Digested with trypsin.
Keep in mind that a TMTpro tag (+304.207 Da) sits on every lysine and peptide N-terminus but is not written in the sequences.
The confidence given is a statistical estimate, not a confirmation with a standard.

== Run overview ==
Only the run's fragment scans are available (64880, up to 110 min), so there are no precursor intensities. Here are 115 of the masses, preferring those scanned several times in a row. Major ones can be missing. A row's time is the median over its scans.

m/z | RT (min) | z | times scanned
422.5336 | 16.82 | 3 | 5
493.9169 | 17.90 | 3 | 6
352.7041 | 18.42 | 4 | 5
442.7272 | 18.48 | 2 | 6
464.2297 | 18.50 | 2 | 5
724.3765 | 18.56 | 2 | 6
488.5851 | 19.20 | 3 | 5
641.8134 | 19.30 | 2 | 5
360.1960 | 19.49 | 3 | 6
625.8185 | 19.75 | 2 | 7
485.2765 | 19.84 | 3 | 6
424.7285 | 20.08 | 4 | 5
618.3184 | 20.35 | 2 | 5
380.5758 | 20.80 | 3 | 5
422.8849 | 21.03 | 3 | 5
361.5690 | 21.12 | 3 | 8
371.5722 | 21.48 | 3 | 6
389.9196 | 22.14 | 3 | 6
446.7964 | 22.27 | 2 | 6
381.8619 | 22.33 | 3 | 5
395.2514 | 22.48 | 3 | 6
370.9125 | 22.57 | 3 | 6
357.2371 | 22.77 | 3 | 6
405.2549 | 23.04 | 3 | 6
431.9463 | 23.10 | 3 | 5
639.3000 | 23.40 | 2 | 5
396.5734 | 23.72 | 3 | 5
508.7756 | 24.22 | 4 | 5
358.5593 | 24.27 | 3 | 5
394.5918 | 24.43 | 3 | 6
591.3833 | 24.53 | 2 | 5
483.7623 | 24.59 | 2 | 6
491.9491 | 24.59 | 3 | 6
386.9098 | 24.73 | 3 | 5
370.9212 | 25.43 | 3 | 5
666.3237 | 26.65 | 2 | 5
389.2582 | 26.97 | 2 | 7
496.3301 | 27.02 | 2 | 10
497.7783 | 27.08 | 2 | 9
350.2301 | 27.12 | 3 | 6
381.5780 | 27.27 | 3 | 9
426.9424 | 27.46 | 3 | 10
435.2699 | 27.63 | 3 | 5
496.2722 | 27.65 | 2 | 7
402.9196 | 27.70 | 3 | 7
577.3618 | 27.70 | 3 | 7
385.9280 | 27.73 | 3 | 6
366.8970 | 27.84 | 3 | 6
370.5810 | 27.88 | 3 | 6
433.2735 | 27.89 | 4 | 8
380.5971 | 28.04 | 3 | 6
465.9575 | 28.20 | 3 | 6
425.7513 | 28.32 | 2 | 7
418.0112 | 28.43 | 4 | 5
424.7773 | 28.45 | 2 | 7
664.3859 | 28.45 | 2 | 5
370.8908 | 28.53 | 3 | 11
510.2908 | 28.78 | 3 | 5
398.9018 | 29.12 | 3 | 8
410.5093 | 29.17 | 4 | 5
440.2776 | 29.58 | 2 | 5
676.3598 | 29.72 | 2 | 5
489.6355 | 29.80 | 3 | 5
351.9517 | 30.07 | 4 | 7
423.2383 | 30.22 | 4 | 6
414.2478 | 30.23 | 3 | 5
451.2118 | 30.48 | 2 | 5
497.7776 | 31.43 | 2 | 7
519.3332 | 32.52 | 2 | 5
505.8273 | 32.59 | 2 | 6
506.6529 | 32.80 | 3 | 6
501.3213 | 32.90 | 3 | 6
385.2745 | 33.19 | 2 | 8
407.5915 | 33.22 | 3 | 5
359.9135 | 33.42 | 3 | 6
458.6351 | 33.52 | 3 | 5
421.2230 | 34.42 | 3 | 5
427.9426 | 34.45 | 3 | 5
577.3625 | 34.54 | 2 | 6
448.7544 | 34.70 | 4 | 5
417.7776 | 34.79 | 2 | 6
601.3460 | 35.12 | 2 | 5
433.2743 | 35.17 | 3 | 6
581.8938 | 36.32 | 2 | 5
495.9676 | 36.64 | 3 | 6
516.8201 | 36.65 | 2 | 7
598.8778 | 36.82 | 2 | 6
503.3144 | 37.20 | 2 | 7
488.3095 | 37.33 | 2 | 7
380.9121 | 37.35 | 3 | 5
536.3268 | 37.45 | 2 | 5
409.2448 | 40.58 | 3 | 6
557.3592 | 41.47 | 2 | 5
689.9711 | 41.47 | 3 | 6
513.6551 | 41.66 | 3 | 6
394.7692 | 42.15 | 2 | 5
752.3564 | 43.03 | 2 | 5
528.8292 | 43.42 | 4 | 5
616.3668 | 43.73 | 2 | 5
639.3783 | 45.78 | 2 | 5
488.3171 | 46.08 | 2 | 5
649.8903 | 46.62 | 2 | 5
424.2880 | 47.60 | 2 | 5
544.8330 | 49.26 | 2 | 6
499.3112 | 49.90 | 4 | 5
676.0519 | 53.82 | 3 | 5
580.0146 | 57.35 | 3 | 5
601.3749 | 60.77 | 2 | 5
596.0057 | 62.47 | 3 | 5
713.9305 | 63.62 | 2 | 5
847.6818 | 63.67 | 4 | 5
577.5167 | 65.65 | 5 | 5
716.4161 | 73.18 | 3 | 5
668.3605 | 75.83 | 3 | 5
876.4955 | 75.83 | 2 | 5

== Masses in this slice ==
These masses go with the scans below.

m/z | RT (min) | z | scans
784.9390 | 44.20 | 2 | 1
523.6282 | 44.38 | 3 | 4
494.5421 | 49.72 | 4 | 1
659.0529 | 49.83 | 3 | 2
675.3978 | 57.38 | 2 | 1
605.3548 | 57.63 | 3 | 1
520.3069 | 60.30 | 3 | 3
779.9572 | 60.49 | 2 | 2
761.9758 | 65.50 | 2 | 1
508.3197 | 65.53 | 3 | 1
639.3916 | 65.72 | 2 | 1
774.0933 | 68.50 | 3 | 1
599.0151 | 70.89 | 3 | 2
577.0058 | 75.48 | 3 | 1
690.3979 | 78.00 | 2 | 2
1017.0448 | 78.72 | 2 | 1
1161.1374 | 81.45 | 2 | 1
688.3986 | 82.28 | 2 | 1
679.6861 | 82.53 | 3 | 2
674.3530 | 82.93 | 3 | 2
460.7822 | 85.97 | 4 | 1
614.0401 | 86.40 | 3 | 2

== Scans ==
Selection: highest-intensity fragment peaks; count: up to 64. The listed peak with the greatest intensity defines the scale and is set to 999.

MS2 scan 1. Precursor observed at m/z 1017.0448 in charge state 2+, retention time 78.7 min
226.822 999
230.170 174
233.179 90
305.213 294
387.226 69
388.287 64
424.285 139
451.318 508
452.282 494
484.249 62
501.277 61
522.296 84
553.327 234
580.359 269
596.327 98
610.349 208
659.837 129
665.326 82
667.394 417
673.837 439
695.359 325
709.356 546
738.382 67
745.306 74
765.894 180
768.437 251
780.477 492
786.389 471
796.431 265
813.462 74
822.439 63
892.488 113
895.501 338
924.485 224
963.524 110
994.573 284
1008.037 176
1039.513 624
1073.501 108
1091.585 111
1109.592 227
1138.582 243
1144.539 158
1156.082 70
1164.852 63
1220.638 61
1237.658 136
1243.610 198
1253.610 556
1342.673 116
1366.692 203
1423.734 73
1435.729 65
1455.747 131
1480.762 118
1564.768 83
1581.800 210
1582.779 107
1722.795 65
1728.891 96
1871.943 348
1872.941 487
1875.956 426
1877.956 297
Peak assignments: 451.318: y(1) +K | 580.359: y(2) +E | 667.394: y(3) +S | 780.477: y(4) +L | 895.501: y(5) +D | 994.573: y(6) +V | 1109.592: y(7) +D | 1237.658: y(8) +Q | 1423.734: y(9) +W | 1480.762: y(10) +G | 1581.800: y(11) +T | 452.282: b(1) +F | 553.327: b(2) +T | 610.349: b(3) +G | 796.431: b(4) +W | 924.485: b(5) +Q | 1039.513: b(6) +D | 1138.582: b(7) +V | 1253.610: b(8) +D | 1366.692: b(9) +L | 1582.779: b(11) +SE | 1091.585: y(7)-H2O | 1220.638: y(8)-NH3 | 1435.729: b(10)-H2O | 1564.768: b(11)-H2O | 424.285: a(1) | 768.437: a(4) | 1008.037: parent-H2O(2+) | 305.213: whole tag
Suggested sequence: FTGWQDVDLSEK, 0.99

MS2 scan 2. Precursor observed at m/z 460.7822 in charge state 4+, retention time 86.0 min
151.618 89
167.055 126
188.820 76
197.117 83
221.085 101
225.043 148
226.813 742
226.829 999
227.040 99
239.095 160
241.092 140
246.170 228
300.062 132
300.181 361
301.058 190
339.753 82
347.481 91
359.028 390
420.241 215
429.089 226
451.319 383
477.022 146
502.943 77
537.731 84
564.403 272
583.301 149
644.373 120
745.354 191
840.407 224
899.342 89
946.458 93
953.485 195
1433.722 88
Peak assignments: 451.319: y(1) +K | 564.403: y(2) +L | 420.241: b(1) +D | 583.301: b(2) +Y | 840.407: b(5) +AGE | 953.485: b(6) +I
Suggested sequence: DYAGEIPLILK, 0.99

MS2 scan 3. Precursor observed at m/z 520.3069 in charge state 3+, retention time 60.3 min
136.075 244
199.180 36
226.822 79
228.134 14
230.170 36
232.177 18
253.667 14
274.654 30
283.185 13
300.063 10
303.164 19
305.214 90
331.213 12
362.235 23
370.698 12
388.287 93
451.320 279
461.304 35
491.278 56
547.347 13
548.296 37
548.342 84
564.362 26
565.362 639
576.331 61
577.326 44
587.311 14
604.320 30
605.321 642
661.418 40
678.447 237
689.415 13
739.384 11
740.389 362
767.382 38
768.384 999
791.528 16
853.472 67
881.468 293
Peak assignments: 451.320: y(1) +K | 565.362: y(2) +N | 283.185: y(2)(2+) | 678.447: y(3) +L | 791.528: y(4) +L | 362.235: b(1) +G | 491.278: b(2) +E | 548.296: b(3) +G | 605.321: b(4) +G | 768.384: b(5) +Y | 881.468: b(6) +L | 661.418: y(3)-NH3 | 331.213: y(3)-NH3(2+) | 587.311: b(4)-H2O | 577.326: a(4) | 740.389: a(5) | 853.472: a(6) | 228.134: internal LN | 136.075: immonium Y | 305.214: whole tag
Suggested sequence: GEGGYLLNK, 0.99

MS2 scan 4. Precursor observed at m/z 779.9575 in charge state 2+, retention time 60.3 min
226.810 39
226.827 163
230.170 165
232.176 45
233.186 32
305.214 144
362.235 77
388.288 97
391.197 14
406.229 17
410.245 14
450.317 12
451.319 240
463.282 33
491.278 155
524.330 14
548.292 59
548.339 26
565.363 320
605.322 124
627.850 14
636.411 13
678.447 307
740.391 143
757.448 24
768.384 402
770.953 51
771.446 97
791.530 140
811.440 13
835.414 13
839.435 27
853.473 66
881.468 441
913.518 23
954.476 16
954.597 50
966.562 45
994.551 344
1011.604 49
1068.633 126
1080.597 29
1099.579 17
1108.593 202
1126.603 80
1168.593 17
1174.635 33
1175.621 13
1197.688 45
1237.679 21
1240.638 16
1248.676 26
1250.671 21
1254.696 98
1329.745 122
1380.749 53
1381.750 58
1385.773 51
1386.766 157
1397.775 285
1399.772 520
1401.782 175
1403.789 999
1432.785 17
The same neutral mass as scan 3, at another charge and at about the same time. The peaks in common include scan 3's b(2), b(4), b(5), b(6), y(1), y(2), y(3) and y(4).
Peak assignments: 451.319: y(1) +K | 565.363: y(2) +N | 678.447: y(3) +L | 791.530: y(4) +L | 954.597: y(5) +Y | 1068.633: y(7) +GG | 1197.688: y(8) +E | 362.235: b(1) +G | 491.278: b(2) +E | 605.322: b(4) +GG | 768.384: b(5) +Y | 881.468: b(6) +L | 994.551: b(7) +L | 1108.593: b(8) +N | 548.339: y(2)-NH3 | 463.282: a(2) | 740.391: a(5) | 853.473: a(6) | 966.562: a(7) | 1080.597: a(8) | 770.953: parent-H2O(2+) | 771.446: parent-NH3(2+) | 391.197: internal GGYL | 305.214: whole tag
Suggested sequence: GEGGYLLNK, 0.99

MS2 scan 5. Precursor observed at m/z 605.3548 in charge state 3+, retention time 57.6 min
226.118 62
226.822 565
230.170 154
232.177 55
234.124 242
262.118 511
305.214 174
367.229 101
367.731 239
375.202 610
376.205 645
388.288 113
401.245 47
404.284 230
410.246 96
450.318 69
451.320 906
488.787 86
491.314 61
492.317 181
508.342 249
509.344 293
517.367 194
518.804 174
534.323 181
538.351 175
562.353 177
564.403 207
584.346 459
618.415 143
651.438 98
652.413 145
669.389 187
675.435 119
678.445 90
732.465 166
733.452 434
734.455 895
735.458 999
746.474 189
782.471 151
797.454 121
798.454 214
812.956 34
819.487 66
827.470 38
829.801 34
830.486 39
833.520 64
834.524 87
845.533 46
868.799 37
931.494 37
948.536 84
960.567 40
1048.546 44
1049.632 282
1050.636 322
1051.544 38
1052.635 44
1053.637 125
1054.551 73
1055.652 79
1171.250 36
Peak assignments: 451.320: y(1) +K | 564.403: y(2) +I | 651.438: y(3) +S | 404.284: b(1) +V | 517.367: b(2) +L | 618.415: b(3) +T | 732.465: b(4) +N | 819.487: b(5) +S | 948.536: b(6) +E | 305.214: whole tag
Suggested sequence: VLTNSETNSIK, 0.99

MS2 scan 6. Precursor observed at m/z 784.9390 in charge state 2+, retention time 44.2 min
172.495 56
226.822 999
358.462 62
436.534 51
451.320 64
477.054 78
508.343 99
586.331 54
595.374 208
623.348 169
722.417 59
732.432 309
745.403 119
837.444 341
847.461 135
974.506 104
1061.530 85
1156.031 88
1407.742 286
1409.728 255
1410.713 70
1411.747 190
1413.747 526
Peak assignments: 451.320: y(1) +K | 508.343: y(2) +G | 595.374: y(3) +S | 732.432: y(4) +H | 847.461: y(5) +D | 623.348: b(3) +GFN | 722.417: b(4) +V | 837.444: b(5) +D | 974.506: b(6) +H | 1061.530: b(7) +S
Suggested sequence: GFNVDHSGK, 0.99

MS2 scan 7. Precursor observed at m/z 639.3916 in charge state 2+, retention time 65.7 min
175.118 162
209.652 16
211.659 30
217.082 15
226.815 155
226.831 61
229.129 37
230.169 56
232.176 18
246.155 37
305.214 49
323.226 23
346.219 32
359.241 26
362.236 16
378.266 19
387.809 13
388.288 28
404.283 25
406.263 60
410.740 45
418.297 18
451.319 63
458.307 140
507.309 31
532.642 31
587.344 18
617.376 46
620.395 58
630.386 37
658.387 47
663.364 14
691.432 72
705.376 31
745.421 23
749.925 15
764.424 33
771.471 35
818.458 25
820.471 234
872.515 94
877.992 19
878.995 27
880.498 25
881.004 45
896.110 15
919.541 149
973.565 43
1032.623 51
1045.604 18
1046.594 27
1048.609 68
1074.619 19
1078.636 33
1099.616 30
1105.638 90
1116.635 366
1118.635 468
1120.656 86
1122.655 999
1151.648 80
Peak assignments: 175.118: y(1) +R | 246.155: y(2) +A | 359.241: y(3) +I | 458.307: y(4) +V | 587.344: y(5) +E | 658.387: y(6) +A | 771.471: y(7) +L | 872.515: y(8) +T | 406.263: b(1) +T | 507.309: b(2) +T | 620.395: b(3) +L | 691.432: b(4) +A | 820.471: b(5) +E | 919.541: b(6) +V | 1032.623: b(7) +I | 229.129: y(2)-NH3 | 378.266: a(1) | 630.386: parent-H2O(2+) | 305.214: whole tag
Suggested sequence: TTLAEVIAR, 0.99

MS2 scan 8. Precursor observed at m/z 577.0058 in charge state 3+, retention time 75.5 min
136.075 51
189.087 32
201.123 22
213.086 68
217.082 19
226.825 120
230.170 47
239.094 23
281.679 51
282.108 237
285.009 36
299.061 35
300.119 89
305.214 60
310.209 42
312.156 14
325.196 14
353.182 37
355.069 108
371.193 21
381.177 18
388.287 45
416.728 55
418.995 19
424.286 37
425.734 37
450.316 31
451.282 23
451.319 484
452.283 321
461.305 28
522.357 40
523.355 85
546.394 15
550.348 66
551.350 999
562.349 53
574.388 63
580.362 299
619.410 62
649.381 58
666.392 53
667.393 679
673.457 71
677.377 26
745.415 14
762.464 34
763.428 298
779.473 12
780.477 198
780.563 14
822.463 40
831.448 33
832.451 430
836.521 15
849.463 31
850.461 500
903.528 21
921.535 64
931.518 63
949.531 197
Peak assignments: 451.319: y(1) +K | 580.362: y(2) +E | 667.393: y(3) +S | 780.477: y(4) +L | 452.283: b(1) +F | 551.350: b(2) +V | 763.428: b(4) +PD | 850.461: b(5) +S | 949.531: b(6) +V | 562.349: y(2)-H2O | 281.679: y(2)-H2O(2+) | 649.381: y(3)-H2O | 325.196: y(3)-H2O(2+) | 762.464: y(4)-H2O | 745.415: b(4)-H2O | 832.451: b(5)-H2O | 931.518: b(6)-H2O | 424.286: a(1) | 523.355: a(2) | 822.463: a(5) | 921.535: a(6) | 189.087: internal SE-CO | 201.123: internal LS | 213.086: internal PD | 217.082: internal SE | 282.108: internal PDS-H2O | 300.119: internal PDS | 312.156: internal VPD | 305.214: whole tag
Suggested sequence: FVPDSVLSEK, 0.99

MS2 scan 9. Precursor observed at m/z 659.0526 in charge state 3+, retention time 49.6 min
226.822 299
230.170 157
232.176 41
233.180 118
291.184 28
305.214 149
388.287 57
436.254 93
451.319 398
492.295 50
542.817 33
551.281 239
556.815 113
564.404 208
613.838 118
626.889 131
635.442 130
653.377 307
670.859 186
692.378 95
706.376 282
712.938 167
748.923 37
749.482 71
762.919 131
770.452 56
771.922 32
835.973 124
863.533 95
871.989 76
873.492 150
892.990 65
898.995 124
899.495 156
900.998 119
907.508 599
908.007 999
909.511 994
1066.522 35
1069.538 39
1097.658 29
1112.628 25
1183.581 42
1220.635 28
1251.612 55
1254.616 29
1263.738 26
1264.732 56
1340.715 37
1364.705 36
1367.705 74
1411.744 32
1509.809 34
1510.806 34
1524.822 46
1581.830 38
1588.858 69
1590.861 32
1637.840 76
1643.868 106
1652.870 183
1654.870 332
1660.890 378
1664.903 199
Peak assignments: 451.319: y(1) +K | 564.404: y(2) +L | 635.442: y(3) +A | 749.482: y(4) +N | 863.533: y(5) +N | 712.938: y(7)(2+) +KE | 770.452: y(8)(2+) +D | 436.254: b(1) +M | 551.281: b(2) +D | 492.295: b(3)(2+) +K | 1112.628: b(4) +E | 556.815: b(4)(2+) | 613.838: b(5)(2+) +N | 1340.715: b(6) +N | 670.859: b(6)(2+) | 1411.744: b(7) +A | 706.376: b(7)(2+) | 1524.822: b(8) +L | 762.919: b(8)(2+) | 653.377: parent-NH3(3+) | 305.214: whole tag
Suggested sequence: MDKENNALK, 0.99

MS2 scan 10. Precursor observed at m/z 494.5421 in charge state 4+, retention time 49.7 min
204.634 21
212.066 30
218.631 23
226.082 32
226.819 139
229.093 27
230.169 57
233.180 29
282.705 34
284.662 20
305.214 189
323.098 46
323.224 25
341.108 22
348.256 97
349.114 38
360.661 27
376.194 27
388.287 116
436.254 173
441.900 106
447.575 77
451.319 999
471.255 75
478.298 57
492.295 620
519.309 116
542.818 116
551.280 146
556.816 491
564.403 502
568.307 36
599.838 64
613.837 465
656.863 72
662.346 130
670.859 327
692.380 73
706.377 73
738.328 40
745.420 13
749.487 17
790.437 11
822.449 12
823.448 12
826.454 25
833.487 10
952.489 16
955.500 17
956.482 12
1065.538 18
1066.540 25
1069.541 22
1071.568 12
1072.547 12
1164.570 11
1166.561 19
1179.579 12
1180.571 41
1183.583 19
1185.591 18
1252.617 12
Same neutral mass as scan 9, at another charge and at about the same time. Shared peaks include that scan's b(3)(2+), b(4)(2+), b(5)(2+), b(6)(2+), b(7)(2+), y(1), y(2) and y(4).
Peak assignments: 451.319: y(1) +K | 564.403: y(2) +L | 282.705: y(2)(2+) | 749.487: y(4) +NA | 436.254: b(1) +M | 551.280: b(2) +D | 492.295: b(3)(2+) +K | 556.816: b(4)(2+) +E | 613.837: b(5)(2+) +N | 670.859: b(6)(2+) +N | 706.377: b(7)(2+) +A | 662.346: b(6)-NH3(2+) | 229.093: internal NN | 790.437: internal KENN | 305.214: whole tag
Suggested sequence: MDKENNALK, 0.99

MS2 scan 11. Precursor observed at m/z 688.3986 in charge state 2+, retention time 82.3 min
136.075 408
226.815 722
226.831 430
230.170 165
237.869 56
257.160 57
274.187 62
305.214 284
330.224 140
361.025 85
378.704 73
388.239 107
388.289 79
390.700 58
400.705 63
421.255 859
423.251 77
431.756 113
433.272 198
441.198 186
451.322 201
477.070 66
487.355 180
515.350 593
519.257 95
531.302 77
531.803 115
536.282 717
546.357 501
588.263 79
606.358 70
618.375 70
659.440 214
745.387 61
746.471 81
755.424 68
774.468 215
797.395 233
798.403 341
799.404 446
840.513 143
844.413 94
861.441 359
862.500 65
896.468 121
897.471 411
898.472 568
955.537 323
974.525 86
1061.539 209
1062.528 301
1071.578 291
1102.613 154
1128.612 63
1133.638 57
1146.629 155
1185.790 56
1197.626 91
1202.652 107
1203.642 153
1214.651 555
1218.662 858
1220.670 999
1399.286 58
Peak assignments: 274.187: y(2) +VR | 421.255: y(3) +F | 536.282: y(4) +D | 861.441: y(7) +PLD | 974.525: y(8) +L | 515.350: b(2) +PL | 840.513: b(5) +PLD | 955.537: b(6) +D | 1102.613: b(7) +F | 257.160: y(2)-NH3 | 519.257: y(4)-NH3 | 844.413: y(7)-NH3 | 487.355: a(2) | 441.198: internal PLDD | 588.263: internal PLDDF | 305.214: whole tag
Suggested sequence: PLPLDDFVR, 0.99

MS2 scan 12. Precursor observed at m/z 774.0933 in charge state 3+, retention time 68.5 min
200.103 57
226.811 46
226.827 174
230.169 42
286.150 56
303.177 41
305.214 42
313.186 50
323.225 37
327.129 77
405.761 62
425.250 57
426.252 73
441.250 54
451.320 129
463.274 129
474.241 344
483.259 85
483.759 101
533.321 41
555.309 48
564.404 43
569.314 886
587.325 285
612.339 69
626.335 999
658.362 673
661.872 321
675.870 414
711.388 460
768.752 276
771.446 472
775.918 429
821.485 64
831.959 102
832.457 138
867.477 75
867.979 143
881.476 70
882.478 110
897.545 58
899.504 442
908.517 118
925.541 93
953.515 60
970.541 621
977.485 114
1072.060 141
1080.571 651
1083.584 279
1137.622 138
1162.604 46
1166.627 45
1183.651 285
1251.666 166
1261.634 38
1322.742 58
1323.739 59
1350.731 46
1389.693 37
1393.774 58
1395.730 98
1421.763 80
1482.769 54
Peak assignments: 303.177: y(2) +QR | 474.241: y(4) +GN | 587.325: y(5) +I | 658.362: y(6) +A | 771.446: y(7) +L | 899.504: y(8) +Q | 970.541: y(9) +A | 1183.651: y(11) +NV | 1395.730: y(13) +PD | 1482.769: y(14) +S | 925.541: b(5) | 463.274: b(5)(2+) | 1137.622: b(7) +PD | 569.314: b(7)(2+) | 1251.666: b(8) +N | 626.335: b(8)(2+) | 1350.731: b(9) +V | 675.870: b(9)(2+) | 1421.763: b(10) +A | 711.388: b(10)(2+) | 831.959: b(12)(2+) +QL | 867.477: b(13)(2+) +A | 286.150: y(2)-NH3 | 882.478: y(8)-NH3 | 953.515: y(9)-NH3 | 1166.627: y(11)-NH3 | 821.485: b(4)-NH3 | 908.517: b(5)-NH3 | 897.545: a(5) | 1322.742: a(9) | 1393.774: a(10) | 200.103: internal AQ | 313.186: internal AQL | 327.129: internal PDN | 305.214: whole tag | 832.457: b(12)(2+) M+1 | 867.979: b(13)(2+) M+1 | 1323.739: a(9) M+1
Suggested sequence: RYTISPDNVAQLAIGNQR, 0.99

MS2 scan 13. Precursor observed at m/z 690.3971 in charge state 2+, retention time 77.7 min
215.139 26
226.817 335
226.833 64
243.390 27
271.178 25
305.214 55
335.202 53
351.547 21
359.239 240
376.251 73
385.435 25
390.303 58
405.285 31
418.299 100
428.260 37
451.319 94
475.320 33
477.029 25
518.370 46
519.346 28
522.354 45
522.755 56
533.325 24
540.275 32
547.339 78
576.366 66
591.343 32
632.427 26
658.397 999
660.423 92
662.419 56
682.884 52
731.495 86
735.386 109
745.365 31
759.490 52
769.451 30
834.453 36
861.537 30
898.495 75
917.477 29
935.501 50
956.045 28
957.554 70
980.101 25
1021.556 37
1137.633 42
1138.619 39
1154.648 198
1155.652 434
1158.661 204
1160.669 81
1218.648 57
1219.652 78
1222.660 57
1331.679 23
Peak assignments: 359.239: y(3) +ALR | 418.299: b(1) +I | 547.339: b(2) +E | 660.423: b(3) +I | 759.490: b(4) +V | 1021.556: b(6) +M[Oxidation]D | 271.178: y(2)-NH3 | 769.451: y(7)-CH4SO | 898.495: y(8)-CH4SO | 957.554: b(6)-CH4SO | 390.303: a(1) | 519.346: a(2) | 632.427: a(3) | 731.495: a(4) | 658.397: parent-CH4SO(2+) | 305.214: whole tag
Suggested sequence: IEIVM[Oxidation]DALR, 0.98

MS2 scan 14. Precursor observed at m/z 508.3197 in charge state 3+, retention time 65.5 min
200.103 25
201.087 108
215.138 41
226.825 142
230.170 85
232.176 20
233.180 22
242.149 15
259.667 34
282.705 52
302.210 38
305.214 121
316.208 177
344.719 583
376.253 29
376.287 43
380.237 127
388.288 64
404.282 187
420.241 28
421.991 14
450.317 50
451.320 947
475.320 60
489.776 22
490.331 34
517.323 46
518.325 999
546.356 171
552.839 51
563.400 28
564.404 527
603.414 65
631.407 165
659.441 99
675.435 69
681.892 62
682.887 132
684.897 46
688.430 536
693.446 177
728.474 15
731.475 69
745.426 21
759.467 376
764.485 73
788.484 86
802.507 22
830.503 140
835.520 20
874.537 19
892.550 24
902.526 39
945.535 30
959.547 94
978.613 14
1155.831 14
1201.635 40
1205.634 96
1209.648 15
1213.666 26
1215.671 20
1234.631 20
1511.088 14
Peak assignments: 451.320: y(1) +K | 564.404: y(2) +L | 282.705: y(2)(2+) | 693.446: y(3) +E | 764.485: y(4) +A | 835.520: y(5) +A | 892.550: y(6) +G | 404.282: b(1) +V | 518.325: b(2) +N | 631.407: b(3) +I | 688.430: b(4) +G | 759.467: b(5) +A | 830.503: b(6) +A | 959.547: b(7) +E | 675.435: y(3)-H2O | 874.537: y(6)-H2O | 376.287: a(1) | 490.331: a(2) | 603.414: a(3) | 731.475: a(5) | 802.507: a(6) | 200.103: internal GAA | 201.087: internal AE | 242.149: internal IGA | 305.214: whole tag
Suggested sequence: VNIGAAELK, 0.99

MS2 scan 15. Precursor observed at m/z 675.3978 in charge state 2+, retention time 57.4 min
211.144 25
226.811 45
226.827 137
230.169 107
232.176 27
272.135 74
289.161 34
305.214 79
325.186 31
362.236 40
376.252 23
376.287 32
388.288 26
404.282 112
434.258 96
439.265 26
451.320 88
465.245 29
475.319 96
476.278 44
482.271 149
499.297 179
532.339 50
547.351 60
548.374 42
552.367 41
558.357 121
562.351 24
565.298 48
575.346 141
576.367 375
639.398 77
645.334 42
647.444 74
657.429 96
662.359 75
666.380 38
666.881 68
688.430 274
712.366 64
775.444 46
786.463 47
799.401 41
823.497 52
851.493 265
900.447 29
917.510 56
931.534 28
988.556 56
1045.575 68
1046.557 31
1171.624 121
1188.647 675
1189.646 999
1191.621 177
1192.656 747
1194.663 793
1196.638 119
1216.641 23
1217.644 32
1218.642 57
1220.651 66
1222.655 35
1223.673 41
Peak assignments: 289.161: y(2) +NR | 499.297: y(4) +PI | 662.359: y(5) +Y | 775.444: y(6) +L | 931.534: y(8) +GV | 988.556: y(9) +G | 362.236: b(1) +G | 476.278: b(3) +GG | 575.346: b(4) +V | 688.430: b(5) +L | 851.493: b(6) +Y | 272.135: y(2)-NH3 | 482.271: y(4)-NH3 | 645.334: y(5)-NH3 | 547.351: a(4) | 823.497: a(6) | 666.881: parent-NH3(2+) | 305.214: whole tag
Suggested sequence: GGGVLYPINR, 0.99

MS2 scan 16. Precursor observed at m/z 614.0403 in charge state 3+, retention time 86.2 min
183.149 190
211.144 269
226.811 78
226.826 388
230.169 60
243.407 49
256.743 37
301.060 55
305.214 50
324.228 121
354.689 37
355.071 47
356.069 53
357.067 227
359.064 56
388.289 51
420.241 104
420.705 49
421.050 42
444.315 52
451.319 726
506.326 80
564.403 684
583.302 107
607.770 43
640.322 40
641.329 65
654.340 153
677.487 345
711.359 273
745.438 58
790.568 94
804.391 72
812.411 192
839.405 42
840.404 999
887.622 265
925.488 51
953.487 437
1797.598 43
The same neutral mass as scan 2, in a different charge state and at about the same time. The peaks in common include that scan's b(1), b(2), b(5), b(6), y(1) and y(2).
Peak assignments: 451.319: y(1) +K | 564.403: y(2) +L | 677.487: y(3) +I | 790.568: y(4) +L | 887.622: y(5) +P | 444.315: y(5)(2+) | 420.241: b(1) +D | 583.302: b(2) +Y | 654.340: b(3) +A | 711.359: b(4) +G | 840.404: b(5) +E | 953.487: b(6) +I | 812.411: a(5) | 925.488: a(6) | 183.149: internal IP-CO | 211.144: internal IP | 324.228: internal IPL | 305.214: whole tag
Suggested sequence: DYAGEIPLILK, 0.99

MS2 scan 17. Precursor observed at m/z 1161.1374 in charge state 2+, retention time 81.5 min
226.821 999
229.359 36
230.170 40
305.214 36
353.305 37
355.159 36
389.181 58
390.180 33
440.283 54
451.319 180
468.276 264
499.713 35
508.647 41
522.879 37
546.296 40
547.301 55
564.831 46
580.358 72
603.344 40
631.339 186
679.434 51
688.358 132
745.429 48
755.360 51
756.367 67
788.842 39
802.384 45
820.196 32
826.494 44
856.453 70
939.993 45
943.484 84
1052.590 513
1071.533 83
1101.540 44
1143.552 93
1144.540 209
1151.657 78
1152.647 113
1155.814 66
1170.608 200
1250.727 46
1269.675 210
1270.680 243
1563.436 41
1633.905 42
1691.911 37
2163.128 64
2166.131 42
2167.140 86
Peak assignments: 451.319: y(1) +K | 580.358: y(2) +E | 679.434: y(3) +V | 826.494: y(4) +F | 1052.590: y(6) +PE | 1151.657: y(7) +V | 1250.727: y(8) +V | 1633.905: y(12) | 468.276: b(1) +Y | 631.339: b(2) +Y | 688.358: b(3) +G | 856.453: b(5) +PA | 943.484: b(6) +S | 1071.533: b(7) +Q | 1170.608: b(8) +V | 1269.675: b(9) +V | 440.283: a(1) | 603.344: a(2) | 389.181: internal YGPA | 305.214: whole tag | 1270.680: b(9) M+1
Suggested sequence: YYGPASQVVPEFVEK, 0.99

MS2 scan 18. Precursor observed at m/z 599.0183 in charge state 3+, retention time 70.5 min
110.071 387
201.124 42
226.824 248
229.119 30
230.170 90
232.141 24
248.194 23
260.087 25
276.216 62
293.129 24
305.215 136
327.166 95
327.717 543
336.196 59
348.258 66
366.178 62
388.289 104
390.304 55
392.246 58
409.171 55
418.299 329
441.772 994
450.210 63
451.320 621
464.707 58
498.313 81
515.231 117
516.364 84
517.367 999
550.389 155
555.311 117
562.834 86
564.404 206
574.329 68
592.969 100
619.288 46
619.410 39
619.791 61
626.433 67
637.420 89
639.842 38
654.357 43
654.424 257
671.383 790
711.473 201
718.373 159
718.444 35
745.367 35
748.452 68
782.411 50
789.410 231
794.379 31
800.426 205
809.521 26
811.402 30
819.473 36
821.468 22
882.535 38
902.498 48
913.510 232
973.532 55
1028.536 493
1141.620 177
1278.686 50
Peak assignments: 232.141: y(2) +GR | 574.329: y(5) +TQI | 671.383: y(6) +P | 336.196: y(6)(2+) | 800.426: y(7) +E | 913.510: y(8) +I | 1028.536: y(9) +D | 1141.620: y(10) +I | 1278.686: y(11) +H | 639.842: y(11)(2+) | 418.299: b(1) +I | 517.367: b(2) +V | 654.424: b(3) +H | 327.717: b(3)(2+) | 882.535: b(5) +ID | 441.772: b(5)(2+) | 498.313: b(6)(2+) +I | 562.834: b(7)(2+) +E | 654.357: y(6)-NH3 | 782.411: y(7)-H2O | 390.304: a(1) | 626.433: a(3) | 201.124: internal ID-CO | 229.119: internal ID | 327.166: internal PTQ | 366.178: internal HID | 110.071: immonium H | 305.215: whole tag
Suggested sequence: IVHIDIEPTQIGR, 0.99

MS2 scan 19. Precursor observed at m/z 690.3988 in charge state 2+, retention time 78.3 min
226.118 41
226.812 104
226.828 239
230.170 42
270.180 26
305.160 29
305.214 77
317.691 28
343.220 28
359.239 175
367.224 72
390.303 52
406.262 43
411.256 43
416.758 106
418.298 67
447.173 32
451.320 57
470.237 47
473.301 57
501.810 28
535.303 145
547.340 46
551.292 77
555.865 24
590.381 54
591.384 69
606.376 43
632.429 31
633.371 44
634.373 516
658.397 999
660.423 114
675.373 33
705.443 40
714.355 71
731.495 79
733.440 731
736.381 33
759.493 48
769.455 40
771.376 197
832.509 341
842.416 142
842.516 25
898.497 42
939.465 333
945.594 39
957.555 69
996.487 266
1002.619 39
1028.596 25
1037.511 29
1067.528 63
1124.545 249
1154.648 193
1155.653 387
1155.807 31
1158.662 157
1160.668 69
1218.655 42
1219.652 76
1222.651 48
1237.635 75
Same precursor as scan 13. Shared peaks include that scan's b(1), b(2), b(3), b(4) and y(3).
Peak assignments: 359.239: y(3) +ALR | 418.298: b(1) +I | 547.340: b(2) +E | 660.423: b(3) +I | 759.493: b(4) +V | 769.455: y(7)-CH4SO | 898.497: y(8)-CH4SO | 957.555: b(6)-CH4SO | 1028.596: b(7)-CH4SO | 390.303: a(1) | 632.429: a(3) | 731.495: a(4) | 658.397: parent-CH4SO(2+) | 305.214: whole tag
Suggested sequence: IEIVM[Oxidation]DALR, 0.90

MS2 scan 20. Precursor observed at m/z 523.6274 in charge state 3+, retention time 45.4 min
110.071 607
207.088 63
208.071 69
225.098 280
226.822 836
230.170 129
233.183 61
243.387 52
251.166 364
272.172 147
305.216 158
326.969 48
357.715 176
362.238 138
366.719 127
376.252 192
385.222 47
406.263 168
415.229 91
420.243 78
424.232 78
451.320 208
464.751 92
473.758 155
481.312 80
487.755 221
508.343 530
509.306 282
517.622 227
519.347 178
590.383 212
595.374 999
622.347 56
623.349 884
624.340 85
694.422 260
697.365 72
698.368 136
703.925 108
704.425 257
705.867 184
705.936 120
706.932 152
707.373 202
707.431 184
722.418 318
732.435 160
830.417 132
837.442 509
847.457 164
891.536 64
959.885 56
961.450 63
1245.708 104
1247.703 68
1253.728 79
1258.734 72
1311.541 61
Same neutral mass as scan 6, at another charge. Recurring here: that scan's b(3), b(4), b(5), y(1), y(2), y(3), y(4) and y(5).
Peak assignments: 451.320: y(1) +K | 508.343: y(2) +G | 595.374: y(3) +S | 732.435: y(4) +H | 366.719: y(4)(2+) | 847.457: y(5) +D | 424.232: y(5)(2+) | 362.238: b(1) +G | 509.306: b(2) +F | 623.349: b(3) +N | 722.418: b(4) +V | 837.442: b(5) +D | 487.755: b(6)(2+) +H | 357.715: y(4)-H2O(2+) | 415.229: y(5)-H2O(2+) | 481.312: a(2) | 694.422: a(4) | 517.622: parent-H2O(3+) | 207.088: internal HS-H2O | 225.098: internal HS | 110.071: immonium H | 305.216: whole tag
Suggested sequence: GFNVDHSGK, 0.99

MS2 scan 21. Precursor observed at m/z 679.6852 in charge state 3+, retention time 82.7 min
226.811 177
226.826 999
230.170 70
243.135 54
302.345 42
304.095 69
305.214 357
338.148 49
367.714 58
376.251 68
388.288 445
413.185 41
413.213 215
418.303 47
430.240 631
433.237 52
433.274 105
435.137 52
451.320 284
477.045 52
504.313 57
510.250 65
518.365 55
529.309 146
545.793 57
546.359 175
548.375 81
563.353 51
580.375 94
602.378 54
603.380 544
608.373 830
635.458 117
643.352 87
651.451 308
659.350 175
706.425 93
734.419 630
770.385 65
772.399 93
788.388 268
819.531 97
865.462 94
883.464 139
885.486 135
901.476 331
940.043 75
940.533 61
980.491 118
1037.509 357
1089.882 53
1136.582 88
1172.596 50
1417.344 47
Peak assignments: 430.240: y(4) | 529.309: y(5) +V | 643.352: y(6) +N | 772.399: y(7) +E | 885.486: y(8) +L | 376.251: b(1) +A | 433.274: b(2) +G | 546.359: b(3) +L | 603.380: b(4) +G | 734.419: b(5) +M | 413.213: y(4)-NH3 | 518.365: a(3) | 706.425: a(5) | 305.214: whole tag
Suggested sequence: AGLGMM[Oxidation]DGVLENVPSAR, 0.55; AGLGMMDGVLENVP[Oxidation]SAR, 0.45

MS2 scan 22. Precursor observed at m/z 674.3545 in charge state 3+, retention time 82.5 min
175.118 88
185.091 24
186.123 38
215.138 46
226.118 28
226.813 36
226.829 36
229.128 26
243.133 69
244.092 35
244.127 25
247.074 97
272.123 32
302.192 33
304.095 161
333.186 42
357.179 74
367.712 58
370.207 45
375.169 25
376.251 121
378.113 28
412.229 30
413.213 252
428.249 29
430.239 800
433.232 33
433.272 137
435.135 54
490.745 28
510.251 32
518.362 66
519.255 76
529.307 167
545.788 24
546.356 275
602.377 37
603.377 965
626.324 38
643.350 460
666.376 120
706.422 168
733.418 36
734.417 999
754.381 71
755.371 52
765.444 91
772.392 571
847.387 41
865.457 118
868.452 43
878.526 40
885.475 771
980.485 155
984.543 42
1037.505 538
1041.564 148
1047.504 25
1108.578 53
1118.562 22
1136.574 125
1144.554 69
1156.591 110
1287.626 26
Peak assignments: 175.118: y(1) +R | 333.186: y(3) +SA | 430.239: y(4) +P | 529.307: y(5) +V | 643.350: y(6) +N | 772.392: y(7) +E | 885.475: y(8) +L | 984.543: y(9) +V | 1041.564: y(10) +G | 1156.591: y(11) +D | 1287.626: y(12) +M | 376.251: b(1) +A | 433.272: b(2) +G | 546.356: b(3) +L | 603.377: b(4) +G | 734.417: b(5) +M | 865.457: b(6) +M | 980.485: b(7) +D | 1037.505: b(8) +G | 1136.574: b(9) +V | 229.128: y(2)-NH3 | 412.229: y(4)-H2O | 413.213: y(4)-NH3 | 626.324: y(6)-NH3 | 754.381: y(7)-H2O | 755.371: y(7)-NH3 | 868.452: y(8)-NH3 | 1118.562: b(9)-H2O | 518.362: a(3) | 706.422: a(5) | 1108.578: a(9) | 185.091: internal PS | 215.138: internal LE-CO | 243.133: internal LE | 244.092: internal EN | 247.074: internal MD | 272.123: internal DGV | 304.095: internal MDG | 378.113: internal MMD | 435.135: internal GMMD
Suggested sequence: AGLGMMDGVLENVPSAR, 0.99
Further peaks fit a co-eluting peptide: FVDVLPSINSGDEVAR [z=3] - 666.376: b(3) | 765.444: b(4) | 847.387: y(8) | 878.526: b(5) | 1047.504: y(10) | 1144.554: y(11)

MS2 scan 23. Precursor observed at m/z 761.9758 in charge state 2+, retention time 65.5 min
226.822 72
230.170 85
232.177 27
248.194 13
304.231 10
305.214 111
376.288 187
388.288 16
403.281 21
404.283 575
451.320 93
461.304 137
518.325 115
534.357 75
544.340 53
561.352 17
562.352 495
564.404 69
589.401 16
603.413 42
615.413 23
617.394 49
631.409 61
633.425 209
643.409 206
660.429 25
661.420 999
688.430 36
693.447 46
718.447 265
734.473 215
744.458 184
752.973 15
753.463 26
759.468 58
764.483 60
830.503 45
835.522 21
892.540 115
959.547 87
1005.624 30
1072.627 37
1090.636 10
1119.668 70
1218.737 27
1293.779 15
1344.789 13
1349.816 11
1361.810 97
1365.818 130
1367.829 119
Same neutral mass as scan 14, in a different charge state and at about the same time. Shared peaks include scan 14's b(6), b(7), y(1), y(2), y(3), y(4), y(5) and y(6).
Peak assignments: 451.320: y(1) +K | 564.404: y(2) +L | 693.447: y(3) +E | 764.483: y(4) +A | 835.522: y(5) +A | 892.540: y(6) +G | 1005.624: y(7) +I | 1119.668: y(8) +N | 404.283: b(1) +V | 518.325: b(2) +N | 631.409: b(3) +I | 688.430: b(4) +G | 759.468: b(5) +A | 830.503: b(6) +A | 959.547: b(7) +E | 1072.627: b(8) +L | 376.288: a(1) | 603.413: a(3) | 752.973: parent-H2O(2+) | 753.463: parent-NH3(2+) | 305.214: whole tag
Suggested sequence: VNIGAAELK, 0.99

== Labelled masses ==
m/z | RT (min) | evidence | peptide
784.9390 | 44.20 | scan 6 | GFNVDHSGK
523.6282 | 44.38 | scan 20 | GFNVDHSGK
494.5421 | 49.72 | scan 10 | MDKENNALK
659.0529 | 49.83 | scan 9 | MDKENNALK
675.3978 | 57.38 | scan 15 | GGGVLYPINR
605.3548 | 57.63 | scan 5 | VLTNSETNSIK
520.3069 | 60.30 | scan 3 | GEGGYLLNK
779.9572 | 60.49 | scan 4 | GEGGYLLNK
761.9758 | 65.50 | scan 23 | VNIGAAELK
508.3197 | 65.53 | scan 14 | VNIGAAELK
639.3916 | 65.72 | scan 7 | TTLAEVIAR
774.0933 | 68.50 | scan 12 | RYTISPDNVAQLAIGNQR
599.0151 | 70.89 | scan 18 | IVHIDIEPTQIGR
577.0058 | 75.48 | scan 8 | FVPDSVLSEK
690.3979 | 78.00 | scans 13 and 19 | IEIVM[Oxidation]DALR
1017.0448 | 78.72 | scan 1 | FTGWQDVDLSEK
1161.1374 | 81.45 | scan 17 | YYGPASQVVPEFVEK
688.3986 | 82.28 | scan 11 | PLPLDDFVR
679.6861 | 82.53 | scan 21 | AGLGMM[Oxidation]DGVLENVPSAR (site uncertain)
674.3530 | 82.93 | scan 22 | AGLGMMDGVLENVPSAR
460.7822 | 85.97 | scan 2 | DYAGEIPLILK
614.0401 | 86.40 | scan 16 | DYAGEIPLILK